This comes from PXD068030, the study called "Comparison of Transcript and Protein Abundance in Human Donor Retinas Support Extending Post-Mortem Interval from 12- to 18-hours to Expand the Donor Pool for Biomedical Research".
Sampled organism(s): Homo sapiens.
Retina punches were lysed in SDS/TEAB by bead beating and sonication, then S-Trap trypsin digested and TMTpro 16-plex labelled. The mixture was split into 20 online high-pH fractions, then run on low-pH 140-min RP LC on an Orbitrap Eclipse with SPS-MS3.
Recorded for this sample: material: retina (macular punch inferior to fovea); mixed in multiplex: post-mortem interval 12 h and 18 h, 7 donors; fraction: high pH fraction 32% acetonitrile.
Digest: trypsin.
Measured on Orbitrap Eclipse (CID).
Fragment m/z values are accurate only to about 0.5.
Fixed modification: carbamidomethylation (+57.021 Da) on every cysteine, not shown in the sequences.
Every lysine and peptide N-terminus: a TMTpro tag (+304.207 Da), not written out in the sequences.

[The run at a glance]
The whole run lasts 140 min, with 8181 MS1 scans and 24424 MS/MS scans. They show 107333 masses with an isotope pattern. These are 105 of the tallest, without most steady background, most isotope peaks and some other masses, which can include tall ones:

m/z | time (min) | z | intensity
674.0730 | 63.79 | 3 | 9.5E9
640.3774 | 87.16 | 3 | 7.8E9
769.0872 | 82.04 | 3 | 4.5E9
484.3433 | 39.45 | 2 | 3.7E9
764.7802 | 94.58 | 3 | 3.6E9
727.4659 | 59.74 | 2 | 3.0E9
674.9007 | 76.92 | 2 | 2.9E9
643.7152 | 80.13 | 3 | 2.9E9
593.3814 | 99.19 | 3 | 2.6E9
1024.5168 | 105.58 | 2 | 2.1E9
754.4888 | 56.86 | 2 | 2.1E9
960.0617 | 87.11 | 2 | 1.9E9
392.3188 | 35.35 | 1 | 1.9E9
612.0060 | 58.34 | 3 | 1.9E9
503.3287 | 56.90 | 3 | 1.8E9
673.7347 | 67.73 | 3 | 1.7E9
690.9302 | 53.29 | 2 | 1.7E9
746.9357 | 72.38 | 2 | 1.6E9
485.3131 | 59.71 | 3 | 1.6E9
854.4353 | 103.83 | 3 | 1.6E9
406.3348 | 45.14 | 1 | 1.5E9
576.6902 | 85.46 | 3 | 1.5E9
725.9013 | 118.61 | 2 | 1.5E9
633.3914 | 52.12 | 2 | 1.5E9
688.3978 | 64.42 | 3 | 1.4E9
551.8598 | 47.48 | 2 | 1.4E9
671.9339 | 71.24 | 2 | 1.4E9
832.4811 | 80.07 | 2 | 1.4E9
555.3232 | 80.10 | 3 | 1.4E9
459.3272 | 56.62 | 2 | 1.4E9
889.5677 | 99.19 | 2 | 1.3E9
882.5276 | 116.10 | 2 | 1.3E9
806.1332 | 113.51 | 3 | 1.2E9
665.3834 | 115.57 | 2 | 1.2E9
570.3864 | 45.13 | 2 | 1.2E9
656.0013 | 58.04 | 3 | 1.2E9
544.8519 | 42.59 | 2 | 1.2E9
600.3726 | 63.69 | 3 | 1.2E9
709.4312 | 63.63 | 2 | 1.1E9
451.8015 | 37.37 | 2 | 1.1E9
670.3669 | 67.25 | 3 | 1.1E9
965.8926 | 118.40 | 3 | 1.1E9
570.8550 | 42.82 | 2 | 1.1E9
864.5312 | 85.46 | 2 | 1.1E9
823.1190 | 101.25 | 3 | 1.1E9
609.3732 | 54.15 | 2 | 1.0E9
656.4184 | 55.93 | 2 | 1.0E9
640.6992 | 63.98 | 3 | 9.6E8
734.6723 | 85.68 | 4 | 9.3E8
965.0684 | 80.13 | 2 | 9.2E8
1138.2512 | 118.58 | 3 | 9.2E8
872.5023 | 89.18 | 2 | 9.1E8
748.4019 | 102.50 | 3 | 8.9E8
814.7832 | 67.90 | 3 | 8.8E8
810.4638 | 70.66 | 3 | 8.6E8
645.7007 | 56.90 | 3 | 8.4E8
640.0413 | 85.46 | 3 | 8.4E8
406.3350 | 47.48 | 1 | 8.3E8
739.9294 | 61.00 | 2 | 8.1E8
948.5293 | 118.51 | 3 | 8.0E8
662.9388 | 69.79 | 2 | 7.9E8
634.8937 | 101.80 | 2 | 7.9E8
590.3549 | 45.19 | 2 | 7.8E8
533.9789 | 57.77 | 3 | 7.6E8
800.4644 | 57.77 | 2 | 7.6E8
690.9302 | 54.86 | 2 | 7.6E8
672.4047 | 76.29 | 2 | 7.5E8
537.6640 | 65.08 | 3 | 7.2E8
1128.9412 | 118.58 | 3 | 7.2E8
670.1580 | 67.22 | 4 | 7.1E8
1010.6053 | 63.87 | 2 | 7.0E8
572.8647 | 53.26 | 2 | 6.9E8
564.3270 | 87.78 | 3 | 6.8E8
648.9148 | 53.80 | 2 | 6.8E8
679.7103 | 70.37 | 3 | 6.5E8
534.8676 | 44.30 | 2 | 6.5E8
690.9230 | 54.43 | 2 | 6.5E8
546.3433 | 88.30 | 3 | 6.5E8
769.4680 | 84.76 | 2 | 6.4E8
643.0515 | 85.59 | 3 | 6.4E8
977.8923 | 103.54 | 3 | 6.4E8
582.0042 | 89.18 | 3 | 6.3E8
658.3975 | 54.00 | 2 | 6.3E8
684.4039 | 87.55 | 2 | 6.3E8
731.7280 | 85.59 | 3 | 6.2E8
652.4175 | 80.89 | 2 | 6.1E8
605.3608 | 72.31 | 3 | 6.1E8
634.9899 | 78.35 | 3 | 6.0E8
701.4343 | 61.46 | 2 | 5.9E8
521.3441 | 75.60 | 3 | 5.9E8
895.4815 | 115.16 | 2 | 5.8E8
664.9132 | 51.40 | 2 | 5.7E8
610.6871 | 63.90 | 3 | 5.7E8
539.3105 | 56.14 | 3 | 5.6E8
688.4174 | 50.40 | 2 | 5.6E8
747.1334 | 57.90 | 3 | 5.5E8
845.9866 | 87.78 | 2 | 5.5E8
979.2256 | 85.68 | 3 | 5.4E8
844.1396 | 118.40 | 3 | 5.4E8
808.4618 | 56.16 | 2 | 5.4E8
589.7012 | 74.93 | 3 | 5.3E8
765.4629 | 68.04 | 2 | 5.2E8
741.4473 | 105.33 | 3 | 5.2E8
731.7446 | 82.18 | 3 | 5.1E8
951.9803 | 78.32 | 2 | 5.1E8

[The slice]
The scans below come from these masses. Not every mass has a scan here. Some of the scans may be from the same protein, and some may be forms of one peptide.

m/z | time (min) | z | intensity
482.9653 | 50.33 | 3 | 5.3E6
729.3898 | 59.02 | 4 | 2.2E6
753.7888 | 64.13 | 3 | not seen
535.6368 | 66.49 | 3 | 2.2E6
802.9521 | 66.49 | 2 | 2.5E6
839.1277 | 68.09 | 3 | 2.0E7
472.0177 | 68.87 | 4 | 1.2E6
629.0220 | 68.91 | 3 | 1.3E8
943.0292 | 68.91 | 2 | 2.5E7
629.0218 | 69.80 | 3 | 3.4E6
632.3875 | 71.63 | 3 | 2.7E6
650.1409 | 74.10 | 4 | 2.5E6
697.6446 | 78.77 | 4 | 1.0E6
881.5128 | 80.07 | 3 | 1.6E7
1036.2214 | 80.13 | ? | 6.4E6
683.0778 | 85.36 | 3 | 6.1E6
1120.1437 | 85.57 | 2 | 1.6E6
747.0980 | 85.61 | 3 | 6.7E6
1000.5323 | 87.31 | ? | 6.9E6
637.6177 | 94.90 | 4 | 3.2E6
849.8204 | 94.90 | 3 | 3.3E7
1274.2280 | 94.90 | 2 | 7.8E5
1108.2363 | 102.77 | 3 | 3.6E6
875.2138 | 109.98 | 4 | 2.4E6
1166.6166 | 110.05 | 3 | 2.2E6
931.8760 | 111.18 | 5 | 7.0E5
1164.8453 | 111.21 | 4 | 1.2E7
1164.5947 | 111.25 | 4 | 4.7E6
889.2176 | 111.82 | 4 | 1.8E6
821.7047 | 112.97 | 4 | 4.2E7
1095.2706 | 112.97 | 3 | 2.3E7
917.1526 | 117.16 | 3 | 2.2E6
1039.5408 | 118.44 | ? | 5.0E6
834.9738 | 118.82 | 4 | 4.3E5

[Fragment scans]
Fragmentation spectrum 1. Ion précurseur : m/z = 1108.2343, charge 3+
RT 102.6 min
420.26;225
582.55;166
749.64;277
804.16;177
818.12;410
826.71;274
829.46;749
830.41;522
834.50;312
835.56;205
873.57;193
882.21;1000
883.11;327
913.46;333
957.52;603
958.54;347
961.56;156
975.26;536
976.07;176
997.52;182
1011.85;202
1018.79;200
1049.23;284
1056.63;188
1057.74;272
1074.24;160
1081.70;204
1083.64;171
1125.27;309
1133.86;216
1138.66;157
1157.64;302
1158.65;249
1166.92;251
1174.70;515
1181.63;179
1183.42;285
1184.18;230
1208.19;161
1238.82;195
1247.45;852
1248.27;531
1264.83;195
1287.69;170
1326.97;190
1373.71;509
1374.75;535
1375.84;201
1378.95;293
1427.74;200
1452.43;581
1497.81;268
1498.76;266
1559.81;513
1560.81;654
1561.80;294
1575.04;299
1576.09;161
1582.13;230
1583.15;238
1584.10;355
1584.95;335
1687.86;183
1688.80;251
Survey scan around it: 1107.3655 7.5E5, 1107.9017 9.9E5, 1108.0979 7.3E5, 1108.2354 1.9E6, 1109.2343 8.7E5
Matches:
1. DFPGIYTTIN[Deamidated]AHQWSETVQPIMEALR | 0.60
2. DFPGIYTTINAHQ[Deamidated]WSETVQPIMEALR | 0.15
3. DFPGIYTTINAHQWSETVQPIMEALR with an M+1 precursor | 0.10
Source protein: COP9 signalosome complex subunit 8 (COPS8, Q99627)
Peak identities under the best match: b1+ = 420.26, y7+ = 829.46, b5+ = 834.50, b5+ isotope = 835.56, b13-H2O++ = 873.57, b13++ = 882.21, y15++ = 913.46, y8+ = 957.52, y8+ isotope = 958.54, b14++ = 975.26, b6+ = 997.52, y9+ = 1056.63, b16++ = 1083.64, b17-H2O++ = 1125.27, b17++ = 1133.86, y10+ = 1157.64, y10+ isotope = 1158.65, b18-H2O++ = 1174.70, b8-H2O+ = 1181.63, b18++ = 1183.42, b19-H2O++ = 1238.82, b19++ = 1247.45, y12+ = 1373.71, y12+ isotope = 1374.75, y24++ = 1378.95, b10+ = 1427.74, y25++ = 1452.43, y13+ = 1559.81, b25++ = 1575.04, y14+ = 1687.86

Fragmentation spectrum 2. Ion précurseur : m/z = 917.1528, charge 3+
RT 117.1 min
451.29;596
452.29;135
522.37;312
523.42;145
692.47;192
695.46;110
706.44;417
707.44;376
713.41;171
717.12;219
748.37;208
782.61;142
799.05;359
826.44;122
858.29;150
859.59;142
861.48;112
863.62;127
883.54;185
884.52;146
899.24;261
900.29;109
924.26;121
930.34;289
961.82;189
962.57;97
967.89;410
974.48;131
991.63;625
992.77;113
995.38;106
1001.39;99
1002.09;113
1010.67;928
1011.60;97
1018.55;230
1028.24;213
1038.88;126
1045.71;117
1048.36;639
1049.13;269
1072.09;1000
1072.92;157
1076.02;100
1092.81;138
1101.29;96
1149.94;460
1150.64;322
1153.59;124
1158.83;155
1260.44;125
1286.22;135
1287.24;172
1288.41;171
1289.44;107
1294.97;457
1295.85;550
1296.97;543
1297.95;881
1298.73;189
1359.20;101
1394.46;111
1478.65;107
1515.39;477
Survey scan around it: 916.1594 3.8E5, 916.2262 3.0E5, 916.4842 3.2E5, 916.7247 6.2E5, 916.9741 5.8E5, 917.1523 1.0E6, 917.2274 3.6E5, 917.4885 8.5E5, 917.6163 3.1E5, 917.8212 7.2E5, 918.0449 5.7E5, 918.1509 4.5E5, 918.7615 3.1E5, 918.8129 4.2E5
Matches:
1. SLQDIIAILGMDELSEEDK with a sodium ion in place of a proton (+21.982 Da); the site is not settled | 0.40
Source protein: ATP synthase F(1) complex subunit beta, mitochondrial (ATP5F1B, P06576), if the peptide is right
Peak identities: y1+ = 451.29, y1+ isotope = 452.29, y3+ = 695.46, b4+ = 748.37, b12++ = 799.05, b5+ = 861.48, b13++ = 863.62, b6+ = 974.48, y15++ = 1001.39, b16++ = 1028.24, b7+ = 1045.71, b17++ = 1092.81, b18++ = 1149.94, y7+ = 1153.59, b8+ = 1158.83, y10+ = 1478.65

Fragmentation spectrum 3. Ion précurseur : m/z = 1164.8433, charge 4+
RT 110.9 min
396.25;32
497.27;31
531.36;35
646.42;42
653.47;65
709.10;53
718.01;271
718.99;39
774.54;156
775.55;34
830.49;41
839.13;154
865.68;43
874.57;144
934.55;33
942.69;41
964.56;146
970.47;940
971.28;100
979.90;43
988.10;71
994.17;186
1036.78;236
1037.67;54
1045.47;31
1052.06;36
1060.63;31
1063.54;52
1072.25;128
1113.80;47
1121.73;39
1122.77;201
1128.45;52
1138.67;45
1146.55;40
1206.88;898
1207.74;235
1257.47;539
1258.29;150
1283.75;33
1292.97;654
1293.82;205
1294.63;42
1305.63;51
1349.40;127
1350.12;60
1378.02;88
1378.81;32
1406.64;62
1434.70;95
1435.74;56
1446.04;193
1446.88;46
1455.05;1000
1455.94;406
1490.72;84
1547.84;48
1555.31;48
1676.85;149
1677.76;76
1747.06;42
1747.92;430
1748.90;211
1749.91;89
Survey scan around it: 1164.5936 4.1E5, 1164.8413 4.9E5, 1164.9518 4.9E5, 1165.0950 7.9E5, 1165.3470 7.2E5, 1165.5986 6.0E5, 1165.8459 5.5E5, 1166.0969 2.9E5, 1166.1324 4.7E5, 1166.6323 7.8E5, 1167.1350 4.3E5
Matches:
1. LLDQCENQELEAPGGIATPPVYGQ[Deamidated]LLALYLLHNDMNNAR | 0.20
2. LLDQCENQELEAPGGIATPPVYGQLLALYLLHNDMN[Deamidated]NAR | 0.20
3. LLDQCENQELEAPGGIATPPVYGQLLALYLLHNDMNN[Deamidated]AR | 0.15
4. LLDQCENQELEAPGGIATPPVYGQLLALYLLHN[Deamidated]DMNNAR | 0.15
Positional isomers that this scan does not fully resolve.
Source protein: COP9 signalosome complex subunit 8 (COPS8, Q99627), if the peptide is right
Peak identities under the best match: b2+ = 531.36, b3+ = 646.42, b9++ = 718.01, b4+ = 774.54, b4+ isotope = 775.55, y22+++ or b11++ = 839.13, b12++ = 874.57, b5+ = 934.55, y27+++ = 970.47, y28+++ = 994.17, b16++ = 1036.78, b6-H2O+ = 1045.47, y18++ = 1060.63, b6+ = 1063.54, b17++ = 1072.25, b18++ = 1122.77, y21++ = 1206.88, y22++ = 1257.47, y23++ = 1292.97, b8+ = 1305.63, y25++ = 1378.02, b9+ = 1434.70, b9+ isotope = 1435.74, y27++ = 1455.05, y28++ = 1490.72, b10+ = 1547.84, y29++ = 1555.31, b11+ = 1676.85, b11+ isotope = 1677.76, b12+ = 1747.92, b12+ isotope = 1748.90

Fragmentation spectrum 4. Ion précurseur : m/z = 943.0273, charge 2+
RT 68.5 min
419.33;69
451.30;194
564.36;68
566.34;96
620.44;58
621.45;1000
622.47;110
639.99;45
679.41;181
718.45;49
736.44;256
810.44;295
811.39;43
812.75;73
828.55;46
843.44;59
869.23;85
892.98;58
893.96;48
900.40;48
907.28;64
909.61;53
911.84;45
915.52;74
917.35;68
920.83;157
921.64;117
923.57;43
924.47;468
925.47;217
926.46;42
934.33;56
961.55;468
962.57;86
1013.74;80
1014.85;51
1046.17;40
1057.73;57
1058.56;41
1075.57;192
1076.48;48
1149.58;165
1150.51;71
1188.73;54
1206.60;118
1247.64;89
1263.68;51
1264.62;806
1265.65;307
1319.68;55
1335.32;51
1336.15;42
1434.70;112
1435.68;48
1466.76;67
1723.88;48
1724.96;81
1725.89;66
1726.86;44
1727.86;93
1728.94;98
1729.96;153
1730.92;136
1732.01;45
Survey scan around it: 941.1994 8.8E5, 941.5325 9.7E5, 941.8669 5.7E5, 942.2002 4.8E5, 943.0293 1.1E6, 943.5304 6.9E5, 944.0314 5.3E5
Matches:
1. NFLMNPQN[Deamidated]GLK | 0.99
Source protein: Ubiquitin-like domain-containing CTD phosphatase 1 (UBLCP1, Q8WVY7)
Peak identities: b1+ = 419.33, y1+ = 451.30, y2+ = 564.36, b2+ = 566.34, y3+ = 621.45, y3+ isotope = 622.47, b3+ = 679.41, y4-H2O+ = 718.45, y4+ = 736.44, b4+ = 810.44, b4+ isotope = 811.39, b5+ = 924.47, b5+ isotope = 925.47, y6+ = 961.55, y6+ isotope = 962.57, y7+ = 1075.57, y7+ isotope = 1076.48, b7+ = 1149.58, b7+ isotope = 1150.51, y8+ = 1206.60, b8-NH3+ = 1247.64, b8+ = 1264.62, b8+ isotope = 1265.65, y9+ = 1319.68, b10+ = 1434.70, b10+ isotope = 1435.68, y10+ = 1466.76

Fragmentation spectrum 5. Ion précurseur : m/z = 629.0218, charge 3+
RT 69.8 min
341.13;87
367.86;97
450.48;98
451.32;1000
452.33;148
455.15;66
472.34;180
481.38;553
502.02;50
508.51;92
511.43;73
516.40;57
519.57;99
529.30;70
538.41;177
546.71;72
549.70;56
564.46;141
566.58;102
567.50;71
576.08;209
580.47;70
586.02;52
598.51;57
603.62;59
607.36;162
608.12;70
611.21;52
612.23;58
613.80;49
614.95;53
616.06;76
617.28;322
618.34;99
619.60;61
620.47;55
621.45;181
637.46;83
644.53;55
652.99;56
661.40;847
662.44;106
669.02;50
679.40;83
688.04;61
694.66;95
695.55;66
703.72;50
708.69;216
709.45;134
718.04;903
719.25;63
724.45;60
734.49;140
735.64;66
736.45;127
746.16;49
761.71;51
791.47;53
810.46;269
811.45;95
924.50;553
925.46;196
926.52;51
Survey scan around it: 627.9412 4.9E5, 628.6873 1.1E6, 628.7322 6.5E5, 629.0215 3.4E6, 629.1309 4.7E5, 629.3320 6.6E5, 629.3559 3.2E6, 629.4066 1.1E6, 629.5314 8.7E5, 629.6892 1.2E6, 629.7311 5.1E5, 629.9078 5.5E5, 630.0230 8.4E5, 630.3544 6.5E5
The same neutral mass as scan 4, in a different charge state. Shared peaks include scan 4's b3+, b4+, b5+, y1+, y2+, y3+ and y4+.
Matches:
1. NFLMNPQN[Deamidated]GLK | 0.95
Source protein: Ubiquitin-like domain-containing CTD phosphatase 1 (UBLCP1, Q8WVY7)
Peak identities: y1+ = 451.32, y1+ isotope = 452.33, y6++ = 481.38, b6++ = 511.43, y7++ or a2+ = 538.41, y2+ = 564.46, y3+ = 621.45, b9++ or b3-H2O+ = 661.40, b3+ = 679.40, b10++ = 718.04, y4+ = 736.45, b4+ = 810.46, b4+ isotope = 811.45, b5+ = 924.50, b5+ isotope = 925.46

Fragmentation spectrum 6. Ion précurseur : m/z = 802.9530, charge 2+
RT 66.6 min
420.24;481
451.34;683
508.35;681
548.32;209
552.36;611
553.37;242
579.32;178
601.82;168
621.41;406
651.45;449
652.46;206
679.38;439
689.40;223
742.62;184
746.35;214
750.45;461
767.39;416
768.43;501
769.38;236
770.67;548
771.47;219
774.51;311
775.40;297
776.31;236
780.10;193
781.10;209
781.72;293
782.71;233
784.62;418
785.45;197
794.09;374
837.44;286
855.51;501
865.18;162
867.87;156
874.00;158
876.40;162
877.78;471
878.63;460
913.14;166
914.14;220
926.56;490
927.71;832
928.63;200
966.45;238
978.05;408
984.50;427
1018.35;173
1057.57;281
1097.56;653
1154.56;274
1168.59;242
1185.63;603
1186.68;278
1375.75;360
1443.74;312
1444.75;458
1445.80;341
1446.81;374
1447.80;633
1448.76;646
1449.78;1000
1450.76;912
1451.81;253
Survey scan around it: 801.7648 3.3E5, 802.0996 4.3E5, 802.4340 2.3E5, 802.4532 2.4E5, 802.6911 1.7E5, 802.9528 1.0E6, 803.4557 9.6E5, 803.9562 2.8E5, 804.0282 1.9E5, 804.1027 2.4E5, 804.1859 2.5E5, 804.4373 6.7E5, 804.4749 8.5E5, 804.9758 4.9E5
Matches:
1. DQMASFLGK | 0.99
Source protein: Isoform 4 of Mitochondrial adenyl nucleotide antiporter SLC25A25 (SLC25A25, Q6KCM7-4)
Peak identities: b1+ = 420.24, y1+ = 451.34, y2+ = 508.35, b2+ = 548.32, y3+ = 621.41, a3+ = 651.45, b3+ = 679.38, b4+ = 750.45, y4+ = 768.43, y4+ isotope = 769.38, prec-H2O++ = 794.09, b5+ = 837.44, y5+ = 855.51, y6+ = 926.56, b6-H2O+ = 966.45, b6+ = 984.50, y7+ = 1057.57, b7+ = 1097.56, b8+ = 1154.56, y8-NH3+ = 1168.59, y8+ = 1185.63, y8+ isotope = 1186.68

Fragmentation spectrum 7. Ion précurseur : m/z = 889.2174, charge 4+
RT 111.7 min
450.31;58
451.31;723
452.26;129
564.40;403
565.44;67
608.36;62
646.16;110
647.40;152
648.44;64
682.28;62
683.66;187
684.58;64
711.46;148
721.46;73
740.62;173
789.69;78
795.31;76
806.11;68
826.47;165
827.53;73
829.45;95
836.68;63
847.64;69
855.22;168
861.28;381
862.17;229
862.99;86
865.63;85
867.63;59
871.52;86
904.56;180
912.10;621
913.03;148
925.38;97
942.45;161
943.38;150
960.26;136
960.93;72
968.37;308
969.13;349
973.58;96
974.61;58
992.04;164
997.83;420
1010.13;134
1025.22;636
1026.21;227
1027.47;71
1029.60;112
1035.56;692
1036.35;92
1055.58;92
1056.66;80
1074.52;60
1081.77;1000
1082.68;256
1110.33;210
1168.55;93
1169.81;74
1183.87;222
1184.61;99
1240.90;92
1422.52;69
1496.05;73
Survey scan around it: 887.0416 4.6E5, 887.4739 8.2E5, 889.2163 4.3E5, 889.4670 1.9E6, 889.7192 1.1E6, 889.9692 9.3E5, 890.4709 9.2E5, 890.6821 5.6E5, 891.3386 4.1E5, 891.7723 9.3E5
Matches:
1. TASDDRECENQLVLLLGFNTFDFIK | 0.99
Source protein: U5 small nuclear ribonucleoprotein 200 kDa helicase (SNRNP200, O75643)
Peak identities: y1+ = 451.31, y1+ isotope = 452.26, y2+ = 564.40, y2+ isotope = 565.44, y3+ = 711.46, b11++ = 806.11, y4+ = 826.47, y4+ isotope = 827.53, b13++ = 912.10, b14++ = 968.37, y5+ = 973.58, y5+ isotope = 974.61, y22+++ = 997.83, b15++ = 1025.22, y6+ = 1074.52, b16++ = 1081.77, b17++ = 1110.33, b18++ = 1183.87, b19++ = 1240.90, b22++ = 1422.52

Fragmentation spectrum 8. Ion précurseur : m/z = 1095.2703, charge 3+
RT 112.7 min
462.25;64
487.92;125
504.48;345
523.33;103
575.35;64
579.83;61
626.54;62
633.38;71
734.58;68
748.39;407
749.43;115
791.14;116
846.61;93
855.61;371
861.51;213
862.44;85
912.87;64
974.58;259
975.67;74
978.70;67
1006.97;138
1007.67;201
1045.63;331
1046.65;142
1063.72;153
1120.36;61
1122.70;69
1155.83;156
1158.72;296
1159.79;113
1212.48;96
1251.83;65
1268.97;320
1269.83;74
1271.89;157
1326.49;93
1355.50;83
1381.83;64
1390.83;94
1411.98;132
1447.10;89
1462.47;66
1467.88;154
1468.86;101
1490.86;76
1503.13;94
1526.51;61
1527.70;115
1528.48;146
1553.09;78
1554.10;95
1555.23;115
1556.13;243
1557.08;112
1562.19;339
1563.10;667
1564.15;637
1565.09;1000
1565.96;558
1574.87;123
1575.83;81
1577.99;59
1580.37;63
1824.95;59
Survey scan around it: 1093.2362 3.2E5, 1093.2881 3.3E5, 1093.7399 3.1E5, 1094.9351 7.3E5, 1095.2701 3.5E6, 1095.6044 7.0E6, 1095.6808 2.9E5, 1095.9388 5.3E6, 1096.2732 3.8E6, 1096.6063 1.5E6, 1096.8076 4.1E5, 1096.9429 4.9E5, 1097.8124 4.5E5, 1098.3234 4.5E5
Matches:
1. SLQDIIAILGMDELSEEDKLTVSR | 0.99
Source protein: ATP synthase F(1) complex subunit beta, mitochondrial (ATP5F1B, P06576)
Peak identities: y4+ = 462.25, b6++ = 487.92, y6++ = 504.48, b7++ = 523.33, y5+ = 575.35, b8++ = 579.83, y8++ = 626.54, b3+ = 633.38, y10++ = 734.58, b4+ = 748.39, b4+ isotope = 749.43, y11++ = 791.14, y12-H2O++ or y20+++ = 846.61, y12++ = 855.61, b5+ = 861.51, b5+ isotope = 862.44, y13++ = 912.87, b6+ = 974.58, b6+ isotope = 975.67, y14++ = 978.70, y15++ = 1006.97, y6+ = 1007.67, b7+ = 1045.63, b7+ isotope = 1046.65, y16++ = 1063.72, y17++ = 1120.36, y7+ = 1122.70, y18++ = 1155.83, b8+ = 1158.72, b8+ isotope = 1159.79, y19++ = 1212.48, y8+ = 1251.83, y20++ = 1268.97, b9+ = 1271.89, y21++ = 1326.49, b19++ = 1355.50, b20++ = 1411.98, y23++ = 1447.10, b21++ = 1462.47, y10+ = 1467.88, y10+ isotope = 1468.86, b23++ = 1555.23, b12+ = 1574.87, b12+ isotope = 1575.83, y13+ = 1824.95

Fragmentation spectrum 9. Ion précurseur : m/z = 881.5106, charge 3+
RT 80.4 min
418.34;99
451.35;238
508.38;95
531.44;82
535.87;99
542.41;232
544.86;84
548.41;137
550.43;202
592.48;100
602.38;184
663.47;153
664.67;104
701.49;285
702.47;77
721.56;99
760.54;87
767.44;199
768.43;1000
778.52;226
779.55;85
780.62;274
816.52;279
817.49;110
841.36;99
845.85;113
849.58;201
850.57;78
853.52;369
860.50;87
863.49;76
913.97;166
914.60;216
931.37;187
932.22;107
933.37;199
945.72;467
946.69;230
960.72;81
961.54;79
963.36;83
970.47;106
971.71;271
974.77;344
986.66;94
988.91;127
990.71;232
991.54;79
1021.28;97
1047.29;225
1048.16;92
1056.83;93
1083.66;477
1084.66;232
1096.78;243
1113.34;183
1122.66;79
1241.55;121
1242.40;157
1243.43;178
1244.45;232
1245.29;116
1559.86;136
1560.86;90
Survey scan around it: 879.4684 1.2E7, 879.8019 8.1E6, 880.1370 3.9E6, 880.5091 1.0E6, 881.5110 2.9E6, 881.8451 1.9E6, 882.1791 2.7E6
Matches:
1. ILAVN[Deamidated]GQSIINMPHADIVK | 0.99
Source protein: Membrane-associated guanylate kinase, WW and PDZ domain-containing protein 2 (MAGI2, Q86UL8)
Peak identities: b1+ = 418.34, y1+ = 451.35, b2+ = 531.44, y2+ = 550.43, b9-H2O++ = 592.48, b3+ = 602.38, y3+ = 663.47, b4+ = 701.49, b4+ isotope = 702.47, y10++ = 721.56, y4-H2O+ = 760.54, y4+ = 778.52, y4+ isotope = 779.55, b12++ = 780.62, b5+ = 816.52, b5+ isotope = 817.49, y5+ = 849.58, y5+ isotope = 850.57, y14++ = 913.97, b15++ = 933.37, y15++ = 971.71, y6+ = 986.66, b16++ = 990.71, y16++ = 1021.28, b17++ = 1047.29, y17++ = 1056.83, y7+ = 1083.66, y7+ isotope = 1084.66, b18++ = 1096.78, y18++ = 1113.34, b12+ = 1559.86, b12+ isotope = 1560.86

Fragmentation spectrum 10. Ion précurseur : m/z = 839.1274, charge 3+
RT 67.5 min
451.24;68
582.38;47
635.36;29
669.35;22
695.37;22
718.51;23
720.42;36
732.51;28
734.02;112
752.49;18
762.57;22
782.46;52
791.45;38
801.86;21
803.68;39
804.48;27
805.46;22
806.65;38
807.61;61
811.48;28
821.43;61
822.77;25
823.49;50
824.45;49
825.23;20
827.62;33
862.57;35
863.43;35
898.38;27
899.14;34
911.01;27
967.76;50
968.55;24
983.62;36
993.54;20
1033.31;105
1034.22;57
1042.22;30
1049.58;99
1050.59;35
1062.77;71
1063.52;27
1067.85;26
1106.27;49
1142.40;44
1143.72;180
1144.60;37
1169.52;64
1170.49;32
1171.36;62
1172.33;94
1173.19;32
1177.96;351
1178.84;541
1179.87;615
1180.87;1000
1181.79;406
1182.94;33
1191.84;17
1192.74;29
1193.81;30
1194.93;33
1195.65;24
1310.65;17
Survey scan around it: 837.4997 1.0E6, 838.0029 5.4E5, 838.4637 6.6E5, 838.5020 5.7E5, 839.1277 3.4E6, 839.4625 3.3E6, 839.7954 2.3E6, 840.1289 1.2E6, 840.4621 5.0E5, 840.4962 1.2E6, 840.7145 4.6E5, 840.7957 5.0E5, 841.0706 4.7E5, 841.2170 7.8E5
Matches:
1. SGTGIAAMSVMRPEQIMK | 0.99
Source protein: V-type proton ATPase 16 kDa proteolipid subunit c (ATP6V0C, P27449)
Peak identities: y1+ = 451.24, y2+ = 582.38, y3+ = 695.37, y9++ = 718.51, b5+ = 720.42, b12++ = 734.02, b13++ = 782.46, b6+ = 791.45, y4+ = 823.49, y11++ = 827.62, b7+ = 862.57, b15++ = 911.01, y15++ = 983.62, b8+ = 993.54, b17++ = 1033.31, y6+ = 1049.58, y6+ isotope = 1050.59, b11+ = 1310.65

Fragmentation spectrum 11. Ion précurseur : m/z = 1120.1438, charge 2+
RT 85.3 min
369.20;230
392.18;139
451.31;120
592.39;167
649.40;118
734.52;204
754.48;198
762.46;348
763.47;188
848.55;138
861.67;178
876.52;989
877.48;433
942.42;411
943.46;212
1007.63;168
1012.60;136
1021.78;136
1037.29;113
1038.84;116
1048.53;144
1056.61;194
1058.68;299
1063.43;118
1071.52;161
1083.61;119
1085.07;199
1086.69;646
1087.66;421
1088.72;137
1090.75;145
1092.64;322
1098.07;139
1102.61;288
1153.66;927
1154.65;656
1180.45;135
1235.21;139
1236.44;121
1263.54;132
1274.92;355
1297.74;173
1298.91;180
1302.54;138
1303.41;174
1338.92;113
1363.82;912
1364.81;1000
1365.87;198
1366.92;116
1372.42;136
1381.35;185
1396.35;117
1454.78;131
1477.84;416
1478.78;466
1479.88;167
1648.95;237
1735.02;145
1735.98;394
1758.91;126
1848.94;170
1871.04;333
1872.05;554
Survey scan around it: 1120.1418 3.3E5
Matches:
1. SISGLNPLPNPSYLLPPR | 0.99
Source protein: Alpha-internexin (INA, Q16352)
Peak identities: y3+ = 369.20, b1+ = 392.18, b3+ = 592.39, b4+ = 649.40, a5+ = 734.52, b5+ = 762.46, b5+ isotope = 763.47, a6+ = 848.55, b6+ = 876.52, b6+ isotope = 877.48, y8+ = 942.42, y8+ isotope = 943.46, y9+ = 1056.61, a8+ = 1058.68, b8+ = 1086.69, b8+ isotope = 1087.66, y10+ = 1153.66, y10+ isotope = 1154.65, b10+ = 1297.74, y12+ = 1363.82, y13+ = 1477.84, y13+ isotope = 1478.78, y16+ = 1735.02, b15+ = 1871.04

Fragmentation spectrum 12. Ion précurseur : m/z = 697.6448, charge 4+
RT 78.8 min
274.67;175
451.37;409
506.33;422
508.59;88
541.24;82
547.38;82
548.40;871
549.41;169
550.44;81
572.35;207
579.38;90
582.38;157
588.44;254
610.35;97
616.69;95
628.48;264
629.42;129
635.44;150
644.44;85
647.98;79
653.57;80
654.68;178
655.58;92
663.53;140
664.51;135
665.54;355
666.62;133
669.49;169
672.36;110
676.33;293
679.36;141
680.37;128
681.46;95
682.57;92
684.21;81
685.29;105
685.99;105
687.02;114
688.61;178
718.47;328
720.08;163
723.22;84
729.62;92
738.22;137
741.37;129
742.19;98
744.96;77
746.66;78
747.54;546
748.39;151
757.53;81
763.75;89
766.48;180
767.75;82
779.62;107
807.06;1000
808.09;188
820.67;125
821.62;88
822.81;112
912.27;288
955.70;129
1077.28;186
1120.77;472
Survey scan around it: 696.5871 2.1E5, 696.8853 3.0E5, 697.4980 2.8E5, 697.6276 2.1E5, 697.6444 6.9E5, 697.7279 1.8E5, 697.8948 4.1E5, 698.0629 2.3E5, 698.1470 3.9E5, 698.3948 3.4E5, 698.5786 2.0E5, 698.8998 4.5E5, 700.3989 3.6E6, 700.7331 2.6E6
Matches:
1. YSVFVNELSLRPISNESPK | 0.99
Source protein: Conserved oligomeric Golgi complex subunit 2 (COG2, Q14746)
Peak identities: y1+ = 451.37, y2+ = 548.40, y2+ isotope = 549.41, y8++ = 588.44, y3+ = 635.44, b9-H2O++ or y15+++ = 663.53, b9++ = 672.36, y10++ = 723.22, y4-H2O+ = 746.66, y11++ = 766.48, b11++ = 807.06, b13++ = 912.27, b14++ = 955.70, b16++ = 1077.28, b17++ = 1120.77

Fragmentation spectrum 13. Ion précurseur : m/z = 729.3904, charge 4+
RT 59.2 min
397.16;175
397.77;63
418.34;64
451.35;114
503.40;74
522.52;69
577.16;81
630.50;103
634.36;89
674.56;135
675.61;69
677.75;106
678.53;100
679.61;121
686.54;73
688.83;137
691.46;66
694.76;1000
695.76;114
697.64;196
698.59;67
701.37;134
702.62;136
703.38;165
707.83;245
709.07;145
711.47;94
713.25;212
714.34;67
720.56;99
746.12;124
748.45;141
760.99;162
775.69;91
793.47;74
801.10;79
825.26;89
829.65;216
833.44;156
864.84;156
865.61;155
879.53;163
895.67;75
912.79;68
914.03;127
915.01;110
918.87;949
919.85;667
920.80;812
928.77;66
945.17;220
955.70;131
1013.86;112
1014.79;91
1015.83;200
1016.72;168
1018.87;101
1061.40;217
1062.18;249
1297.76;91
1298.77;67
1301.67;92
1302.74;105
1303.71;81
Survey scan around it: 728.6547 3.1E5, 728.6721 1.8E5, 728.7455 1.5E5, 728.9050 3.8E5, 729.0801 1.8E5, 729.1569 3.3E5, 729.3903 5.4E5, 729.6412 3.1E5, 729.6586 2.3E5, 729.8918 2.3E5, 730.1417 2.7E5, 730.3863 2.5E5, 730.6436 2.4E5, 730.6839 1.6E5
Matches:
1. ITDNMFCAGYKPDEGKR | 0.99
Source protein: Prothrombin (F2, P00734)
Peak identities: b1+ = 418.34, y6++ = 503.40, y10+++ = 577.16, y11+++ = 630.50, b3+ = 634.36, y12+++ = 679.61, b4+ = 748.45, y4+ = 793.47, y8++ = 801.10, y9++ = 829.65, y16+++ = 833.44, b5+ = 879.53, y11++ = 945.17, b11++ = 955.70, y12++ = 1018.87, b13++ = 1061.40

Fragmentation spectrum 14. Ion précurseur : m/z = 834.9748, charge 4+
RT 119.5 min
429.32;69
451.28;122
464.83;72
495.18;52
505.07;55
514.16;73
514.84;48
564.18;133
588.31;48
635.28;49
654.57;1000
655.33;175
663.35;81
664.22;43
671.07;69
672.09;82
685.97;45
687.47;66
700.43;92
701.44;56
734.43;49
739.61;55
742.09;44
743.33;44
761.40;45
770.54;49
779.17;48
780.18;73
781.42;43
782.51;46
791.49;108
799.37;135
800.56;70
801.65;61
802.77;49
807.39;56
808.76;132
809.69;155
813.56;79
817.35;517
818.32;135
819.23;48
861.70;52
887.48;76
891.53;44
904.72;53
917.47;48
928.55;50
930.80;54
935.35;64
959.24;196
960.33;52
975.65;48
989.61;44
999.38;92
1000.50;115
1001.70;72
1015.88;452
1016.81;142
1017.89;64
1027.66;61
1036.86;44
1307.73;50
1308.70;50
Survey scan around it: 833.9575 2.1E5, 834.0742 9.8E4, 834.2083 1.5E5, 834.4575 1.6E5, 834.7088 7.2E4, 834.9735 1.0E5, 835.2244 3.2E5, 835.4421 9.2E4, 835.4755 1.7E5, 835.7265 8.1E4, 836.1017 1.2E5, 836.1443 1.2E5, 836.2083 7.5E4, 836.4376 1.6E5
Matches:
1. IVAVIGAVVDVQFDEGLPPILN[Deamidated]ALEVQGR | 0.85
Source protein: ATP synthase F(1) complex subunit beta, mitochondrial (ATP5F1B, P06576)
Peak identities: b9++ = 564.18, y12++ = 654.57, b4+ = 687.47, y14++ = 739.61, b5-H2O+ = 782.51, b13++ = 808.76, y16++ = 861.70, y8+ = 887.48, b7+ = 928.55, b16++ = 959.24, y18++ = 999.38, y9+ = 1000.50, y9+ isotope = 1001.70, b17++ = 1015.88, b8+ = 1027.66, y12+ = 1307.73, y12+ isotope = 1308.70

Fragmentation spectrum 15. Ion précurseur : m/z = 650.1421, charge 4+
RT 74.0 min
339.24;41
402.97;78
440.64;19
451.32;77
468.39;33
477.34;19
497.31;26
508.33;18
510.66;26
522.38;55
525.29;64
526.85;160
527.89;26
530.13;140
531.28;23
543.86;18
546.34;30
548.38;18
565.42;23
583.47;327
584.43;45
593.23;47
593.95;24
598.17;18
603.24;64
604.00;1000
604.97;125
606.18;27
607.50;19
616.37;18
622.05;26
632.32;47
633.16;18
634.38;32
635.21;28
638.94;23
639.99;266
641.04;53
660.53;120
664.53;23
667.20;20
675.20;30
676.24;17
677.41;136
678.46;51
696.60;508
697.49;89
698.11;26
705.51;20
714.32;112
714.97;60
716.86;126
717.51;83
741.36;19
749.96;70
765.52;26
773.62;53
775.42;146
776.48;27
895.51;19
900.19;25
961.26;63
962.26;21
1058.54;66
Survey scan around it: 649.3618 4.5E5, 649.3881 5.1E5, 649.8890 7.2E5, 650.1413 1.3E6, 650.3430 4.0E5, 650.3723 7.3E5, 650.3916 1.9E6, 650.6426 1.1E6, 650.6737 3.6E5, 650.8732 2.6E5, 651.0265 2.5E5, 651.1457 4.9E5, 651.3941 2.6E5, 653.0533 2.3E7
Matches:
1. GDDITM[Oxidation]VLILPKPEK | 0.99
Source protein: Antithrombin-III (SERPINC1, P01008)
Peak identities: y1+ = 451.32, b7++ = 526.85, b8++ = 583.47, y5++ = 604.00, b9++ = 639.99, y6++ or y3-NH3+ = 660.53, y3+ = 677.41, y3+ isotope = 678.46, b10++ = 696.60, y7++ = 716.86, y8++ = 773.62, b12++ = 961.26

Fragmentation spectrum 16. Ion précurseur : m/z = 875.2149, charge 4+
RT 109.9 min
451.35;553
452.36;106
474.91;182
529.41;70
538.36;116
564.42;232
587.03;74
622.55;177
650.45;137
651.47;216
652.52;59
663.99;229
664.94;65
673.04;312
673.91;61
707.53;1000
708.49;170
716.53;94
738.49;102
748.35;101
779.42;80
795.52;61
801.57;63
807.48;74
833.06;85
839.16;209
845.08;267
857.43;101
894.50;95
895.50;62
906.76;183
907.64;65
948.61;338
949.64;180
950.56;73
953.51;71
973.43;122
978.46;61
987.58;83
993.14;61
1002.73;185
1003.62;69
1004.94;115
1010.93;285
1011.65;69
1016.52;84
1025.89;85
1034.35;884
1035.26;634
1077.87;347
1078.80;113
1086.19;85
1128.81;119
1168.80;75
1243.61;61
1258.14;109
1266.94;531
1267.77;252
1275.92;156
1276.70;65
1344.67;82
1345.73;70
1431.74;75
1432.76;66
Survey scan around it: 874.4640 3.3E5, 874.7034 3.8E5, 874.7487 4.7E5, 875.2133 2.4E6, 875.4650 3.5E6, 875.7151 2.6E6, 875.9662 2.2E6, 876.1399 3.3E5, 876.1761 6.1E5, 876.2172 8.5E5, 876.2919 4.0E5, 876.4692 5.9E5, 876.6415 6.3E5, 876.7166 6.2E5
Matches:
1. FVVEDYDATSPNDFVGQFTLPLSSLK | 0.99
Source protein: 1-phosphatidylinositol 4,5-bisphosphate phosphodiesterase delta-3 (PLCD3, Q8N3E9)
Peak identities: y1+ = 451.35, y6++ = 474.91, y2+ = 564.42, a3+ or b8++ = 622.55, b3+ = 650.45, y3+ = 651.47, y3+ isotope = 652.52, b9++ = 673.04, b10++ = 716.53, y4+ = 738.49, b4+ = 779.42, b5+ = 894.50, b5+ isotope = 895.50, y6+ = 948.61, y6+ isotope = 949.64, b15++ = 1002.73, y16++ = 1034.35, y17++ = 1077.87, b17-H2O++ = 1086.19, b18++ = 1168.80, b8+ = 1243.61, b20-H2O++ = 1266.94, b20++ = 1275.92, b9+ = 1344.67, b9+ isotope = 1345.73, b10+ = 1431.74, b10+ isotope = 1432.76

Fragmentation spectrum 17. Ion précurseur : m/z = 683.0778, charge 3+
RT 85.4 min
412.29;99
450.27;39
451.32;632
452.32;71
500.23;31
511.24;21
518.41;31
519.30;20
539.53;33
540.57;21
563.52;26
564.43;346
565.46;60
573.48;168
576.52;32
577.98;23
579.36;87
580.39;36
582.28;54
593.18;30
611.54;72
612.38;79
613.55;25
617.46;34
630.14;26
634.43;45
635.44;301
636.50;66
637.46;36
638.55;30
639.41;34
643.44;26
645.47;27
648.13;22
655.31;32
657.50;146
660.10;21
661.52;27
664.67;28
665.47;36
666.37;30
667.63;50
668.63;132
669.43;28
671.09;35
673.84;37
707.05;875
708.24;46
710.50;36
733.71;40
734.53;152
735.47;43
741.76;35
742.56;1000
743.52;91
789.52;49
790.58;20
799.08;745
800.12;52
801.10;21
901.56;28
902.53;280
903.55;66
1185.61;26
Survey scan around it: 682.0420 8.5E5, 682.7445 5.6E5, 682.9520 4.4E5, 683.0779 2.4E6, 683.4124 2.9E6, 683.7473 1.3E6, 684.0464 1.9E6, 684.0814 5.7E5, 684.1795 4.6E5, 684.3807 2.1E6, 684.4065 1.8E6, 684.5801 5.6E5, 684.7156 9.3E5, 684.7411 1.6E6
Matches:
1. AQLGDLPWQVAIK | 0.99
Source protein: Complement factor I (CFI, P05156)
Peak identities: y1+ = 451.32, y1+ isotope = 452.32, y2+ = 564.43, y2+ isotope = 565.46, y7++ = 573.48, y3+ = 635.44, y3+ isotope = 636.50, b9++ or b4-NH3+ = 657.50, b10++ = 707.05, y4+ = 734.53, y4+ isotope = 735.47, b11++ = 742.56, b5+ = 789.52, b5+ isotope = 790.58, b12++ = 799.08, b6+ = 902.53, b6+ isotope = 903.55, b8+ = 1185.61

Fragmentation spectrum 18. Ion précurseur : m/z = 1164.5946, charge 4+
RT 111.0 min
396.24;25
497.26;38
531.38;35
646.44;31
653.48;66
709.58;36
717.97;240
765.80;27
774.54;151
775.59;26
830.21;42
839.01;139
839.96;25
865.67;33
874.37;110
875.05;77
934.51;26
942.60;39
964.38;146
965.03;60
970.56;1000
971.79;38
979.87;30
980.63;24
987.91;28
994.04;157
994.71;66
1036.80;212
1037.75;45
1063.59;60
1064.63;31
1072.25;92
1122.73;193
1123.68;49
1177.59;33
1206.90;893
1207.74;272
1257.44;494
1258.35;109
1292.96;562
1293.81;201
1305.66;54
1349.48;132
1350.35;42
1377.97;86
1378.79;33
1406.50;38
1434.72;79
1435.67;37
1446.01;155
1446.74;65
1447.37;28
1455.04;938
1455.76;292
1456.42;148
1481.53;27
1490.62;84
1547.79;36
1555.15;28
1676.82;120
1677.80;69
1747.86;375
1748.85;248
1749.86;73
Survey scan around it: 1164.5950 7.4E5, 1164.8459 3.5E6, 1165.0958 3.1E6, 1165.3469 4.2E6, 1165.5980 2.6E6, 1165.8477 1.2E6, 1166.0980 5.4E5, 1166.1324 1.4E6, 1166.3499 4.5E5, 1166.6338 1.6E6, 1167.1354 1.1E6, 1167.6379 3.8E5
Matches:
1. LLDQCENQELEAPGGIATPPVYGQLLALYLLHNDMNNAR | 0.90
Source protein: COP9 signalosome complex subunit 8 (COPS8, Q99627)
Peak identities: b2+ = 531.38, b3+ = 646.44, b9++ = 717.97, b4+ = 774.54, b4+ isotope = 775.59, b12++ = 874.37, b5+ = 934.51, y27-H2O+++ = 964.38, y27+++ = 970.56, y28+++ = 994.04, b16++ or y29+++ = 1036.80, b6+ = 1063.59, b6+ isotope = 1064.63, b17++ = 1072.25, b18++ = 1122.73, b7+ = 1177.59, y21++ = 1206.90, y22++ = 1257.44, y23++ = 1292.96, b8+ = 1305.66, y24++ = 1349.48, y25++ = 1377.97, b9+ = 1434.72, b9+ isotope = 1435.67, y27-H2O++ = 1446.01, y27++ = 1455.04, y12-H2O+ = 1455.76, y28++ or b25-H2O++ = 1490.62, b10+ = 1547.79, y29++ = 1555.15, b11+ = 1676.82, b11+ isotope = 1677.80, b12+ = 1747.86, b12+ isotope = 1748.85

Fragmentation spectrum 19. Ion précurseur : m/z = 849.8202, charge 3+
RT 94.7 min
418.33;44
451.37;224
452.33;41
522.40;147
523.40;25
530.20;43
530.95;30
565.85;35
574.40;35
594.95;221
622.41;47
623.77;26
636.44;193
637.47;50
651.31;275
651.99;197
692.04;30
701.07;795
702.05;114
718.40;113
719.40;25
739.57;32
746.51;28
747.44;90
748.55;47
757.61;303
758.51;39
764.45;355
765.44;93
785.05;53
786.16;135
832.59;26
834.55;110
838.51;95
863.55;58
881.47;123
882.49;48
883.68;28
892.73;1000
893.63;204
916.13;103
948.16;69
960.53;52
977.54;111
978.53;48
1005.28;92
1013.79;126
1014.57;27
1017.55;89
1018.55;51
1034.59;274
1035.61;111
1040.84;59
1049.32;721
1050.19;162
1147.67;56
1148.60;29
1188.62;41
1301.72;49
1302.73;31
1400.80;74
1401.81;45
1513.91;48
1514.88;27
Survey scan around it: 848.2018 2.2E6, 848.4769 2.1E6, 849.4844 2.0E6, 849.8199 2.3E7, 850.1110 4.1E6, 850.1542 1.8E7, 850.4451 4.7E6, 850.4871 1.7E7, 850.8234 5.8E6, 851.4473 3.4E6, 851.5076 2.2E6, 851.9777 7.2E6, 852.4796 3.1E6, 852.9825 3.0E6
Matches:
1. LPDMLNAEIVLGNVQNAK | 0.99
Source protein: U5 small nuclear ribonucleoprotein 200 kDa helicase (SNRNP200, O75643)
Peak identities: b1+ = 418.33, y1+ = 451.37, y1+ isotope = 452.33, y2+ = 522.40, y2+ isotope = 523.40, y8++ = 574.40, b8++ = 594.95, y3+ = 636.44, y3+ isotope = 637.47, b9++ = 651.31, b10-H2O++ = 692.04, b10++ = 701.07, y4-H2O+ = 746.51, y4-NH3+ = 747.44, b11++ = 757.61, y4+ = 764.45, y4+ isotope = 765.44, b12++ = 786.16, y5+ = 863.55, b14++ = 892.73, y6+ = 977.54, y6+ isotope = 978.53, b16++ = 1013.79, y7-NH3+ or y16++ = 1017.55, y7+ = 1034.59, y7+ isotope = 1035.61, b17++ = 1049.32, y8+ = 1147.67, y8+ isotope = 1148.60, b8+ = 1188.62, b9+ = 1301.72, b9+ isotope = 1302.73, b10+ = 1400.80, b10+ isotope = 1401.81, b11+ = 1513.91, b11+ isotope = 1514.88

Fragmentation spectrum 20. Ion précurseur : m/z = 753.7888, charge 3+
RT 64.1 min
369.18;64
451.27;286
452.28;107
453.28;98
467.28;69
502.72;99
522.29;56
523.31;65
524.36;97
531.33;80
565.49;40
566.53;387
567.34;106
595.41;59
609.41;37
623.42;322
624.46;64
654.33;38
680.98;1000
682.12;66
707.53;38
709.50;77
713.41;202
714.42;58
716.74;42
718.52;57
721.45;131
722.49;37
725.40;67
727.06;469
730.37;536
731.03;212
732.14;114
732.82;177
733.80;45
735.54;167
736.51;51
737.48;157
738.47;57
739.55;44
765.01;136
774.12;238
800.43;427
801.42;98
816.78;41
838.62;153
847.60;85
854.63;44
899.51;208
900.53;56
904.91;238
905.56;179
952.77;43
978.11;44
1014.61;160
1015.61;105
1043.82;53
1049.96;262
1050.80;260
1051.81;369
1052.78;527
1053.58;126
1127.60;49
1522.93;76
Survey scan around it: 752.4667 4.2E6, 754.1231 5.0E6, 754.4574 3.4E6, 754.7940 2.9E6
Matches:
1. KPVAGALDVSFN[Deamidated]K | 0.95
Source protein: COP9 signalosome complex subunit 8 (COPS8, Q99627)
Peak identities: b1++ = 369.18, y1+ = 451.27, y1+ isotope = 452.28, b3++ = 467.28, b4++ = 502.72, b5++ = 531.33, y2+ or b6++ = 566.53, b7++ = 623.42, b8++ = 680.98, a1+ = 709.50, y3+ = 713.41, y3+ isotope = 714.42, b9-H2O++ = 721.45, b9++ = 730.37, b1+ = 737.48, b1+ isotope = 738.47, b10-H2O++ = 765.01, b10++ = 774.12, y4+ = 800.43, y4+ isotope = 801.42, b11-H2O++ = 838.62, b11++ = 847.60, y5+ = 899.51, y5+ isotope = 900.53, b12++ = 904.91, y6+ = 1014.61, y6+ isotope = 1015.61, y7+ = 1127.60, y12+ = 1522.93

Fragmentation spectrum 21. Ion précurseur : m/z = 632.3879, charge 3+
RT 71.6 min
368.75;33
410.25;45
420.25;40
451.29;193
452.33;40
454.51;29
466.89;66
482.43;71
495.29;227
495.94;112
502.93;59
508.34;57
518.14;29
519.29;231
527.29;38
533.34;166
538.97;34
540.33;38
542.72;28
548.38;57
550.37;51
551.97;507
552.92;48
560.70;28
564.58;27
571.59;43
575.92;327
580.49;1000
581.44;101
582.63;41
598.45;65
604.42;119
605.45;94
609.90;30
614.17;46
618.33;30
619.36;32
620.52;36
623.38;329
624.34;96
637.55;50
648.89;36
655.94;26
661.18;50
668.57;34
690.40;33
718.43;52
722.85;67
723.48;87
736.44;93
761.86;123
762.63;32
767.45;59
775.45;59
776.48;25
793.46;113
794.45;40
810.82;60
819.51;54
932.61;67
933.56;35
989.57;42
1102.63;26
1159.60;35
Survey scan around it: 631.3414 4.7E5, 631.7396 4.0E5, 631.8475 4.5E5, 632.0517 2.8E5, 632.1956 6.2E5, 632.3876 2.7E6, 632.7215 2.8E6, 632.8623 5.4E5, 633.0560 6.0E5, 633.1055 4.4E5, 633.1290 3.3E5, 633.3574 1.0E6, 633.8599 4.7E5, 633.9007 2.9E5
Matches:
1. VTSQVLGLGIN[Deamidated]GK | 0.98
Source protein: MAP kinase-activated protein kinase 2 (MAPKAPK2, P49137)
Peak identities: y1+ = 451.29, y1+ isotope = 452.33, y7++ = 482.43, b7++ = 495.29, y2+ = 508.34, y8++ = 538.97, b8++ = 551.97, b9++ = 580.49, y3+ = 623.38, y3+ isotope = 624.34, y4-H2O+ = 718.43, y4+ = 736.44, y5-H2O+ = 775.45, y5+ = 793.46, y5+ isotope = 794.45, b5+ = 819.51, b6+ = 932.61, b6+ isotope = 933.56, b7+ = 989.57, b8+ = 1102.63, b9+ = 1159.60

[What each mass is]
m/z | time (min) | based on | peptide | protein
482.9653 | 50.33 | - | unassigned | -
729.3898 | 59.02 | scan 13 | ITDNMFCAGYKPDEGKR | F2
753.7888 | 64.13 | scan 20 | KPVAGALDVSFN[Deamidated]K | COPS8
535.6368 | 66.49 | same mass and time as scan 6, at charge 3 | DQMASFLGK | SLC25A25
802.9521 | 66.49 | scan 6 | DQMASFLGK | SLC25A25
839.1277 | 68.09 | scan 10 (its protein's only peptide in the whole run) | SGTGIAAMSVMRPEQIMK | ATP6V0C (rests on one peptide)
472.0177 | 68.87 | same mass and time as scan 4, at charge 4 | NFLMNPQN[Deamidated]GLK | UBLCP1
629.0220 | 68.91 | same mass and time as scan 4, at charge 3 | NFLMNPQN[Deamidated]GLK | UBLCP1
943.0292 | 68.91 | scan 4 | NFLMNPQN[Deamidated]GLK | UBLCP1
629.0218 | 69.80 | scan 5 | NFLMNPQN[Deamidated]GLK | UBLCP1
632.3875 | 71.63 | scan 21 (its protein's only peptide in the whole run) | VTSQVLGLGIN[Deamidated]GK | MAPKAPK2 (rests on one peptide)
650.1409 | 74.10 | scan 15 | GDDITM[Oxidation]VLILPKPEK | SERPINC1
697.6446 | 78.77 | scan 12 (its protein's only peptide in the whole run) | YSVFVNELSLRPISNESPK | COG2 (rests on one peptide)
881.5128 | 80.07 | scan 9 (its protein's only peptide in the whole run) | ILAVN[Deamidated]GQSIINMPHADIVK | MAGI2 (rests on one peptide)
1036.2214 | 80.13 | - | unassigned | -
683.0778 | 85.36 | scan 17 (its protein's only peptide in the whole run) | AQLGDLPWQVAIK | CFI (rests on one peptide)
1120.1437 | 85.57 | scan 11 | SISGLNPLPNPSYLLPPR | INA
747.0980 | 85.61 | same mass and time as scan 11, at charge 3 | SISGLNPLPNPSYLLPPR | INA
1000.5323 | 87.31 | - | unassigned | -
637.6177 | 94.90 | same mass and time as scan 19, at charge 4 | LPDMLNAEIVLGNVQNAK | SNRNP200
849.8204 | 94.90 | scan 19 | LPDMLNAEIVLGNVQNAK | SNRNP200
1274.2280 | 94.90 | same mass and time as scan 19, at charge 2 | LPDMLNAEIVLGNVQNAK | SNRNP200
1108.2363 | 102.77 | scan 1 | DFPGIYTTIN[Deamidated]AHQWSETVQPIMEALR (modification uncertain) | COPS8
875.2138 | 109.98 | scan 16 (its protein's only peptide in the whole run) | FVVEDYDATSPNDFVGQFTLPLSSLK | PLCD3 (rests on one peptide)
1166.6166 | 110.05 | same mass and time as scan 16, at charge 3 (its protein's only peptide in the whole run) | FVVEDYDATSPNDFVGQFTLPLSSLK | PLCD3 (rests on one peptide)
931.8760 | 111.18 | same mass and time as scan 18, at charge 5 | LLDQCENQELEAPGGIATPPVYGQLLALYLLHNDMNNAR | COPS8
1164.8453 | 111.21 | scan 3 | LLDQCENQELEAPGGIATPPVYGQ[Deamidated]LLALYLLHNDMNNAR (only a guess) | COPS8, if the peptide is right
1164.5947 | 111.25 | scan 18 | LLDQCENQELEAPGGIATPPVYGQLLALYLLHNDMNNAR | COPS8
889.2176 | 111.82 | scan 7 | TASDDRECENQLVLLLGFNTFDFIK | SNRNP200
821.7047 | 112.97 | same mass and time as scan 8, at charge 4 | SLQDIIAILGMDELSEEDKLTVSR | ATP5F1B
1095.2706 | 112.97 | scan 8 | SLQDIIAILGMDELSEEDKLTVSR | ATP5F1B
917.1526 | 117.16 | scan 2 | SLQDIIAILGMDELSEEDK, carrying a sodium ion in place of a proton (+21.982 Da) at an undetermined site (only a guess) | ATP5F1B, if the peptide is right
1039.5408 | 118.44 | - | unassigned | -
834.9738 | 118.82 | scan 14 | IVAVIGAVVDVQFDEGLPPILN[Deamidated]ALEVQGR | ATP5F1B

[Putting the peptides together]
- Scans 1, 18 and 20: 3 peptides of COP9 signalosome complex subunit 8 (COPS8, Q99627). These scans cover residues 16-54, 85-110 and 166-178 of its 209 residues. Scan 3 may belong here too.
- Scans 7 and 19: 2 peptides of U5 small nuclear ribonucleoprotein 200 kDa helicase (SNRNP200, O75643). These scans cover residues 295-319 and 897-914 of its 2136 residues.
- Scans 8 and 14: 2 peptides of ATP synthase F(1) complex subunit beta, mitochondrial (ATP5F1B, P06576). These scans cover residues 63-91 and 433-456 of its 529 residues. Scan 2 may belong here too.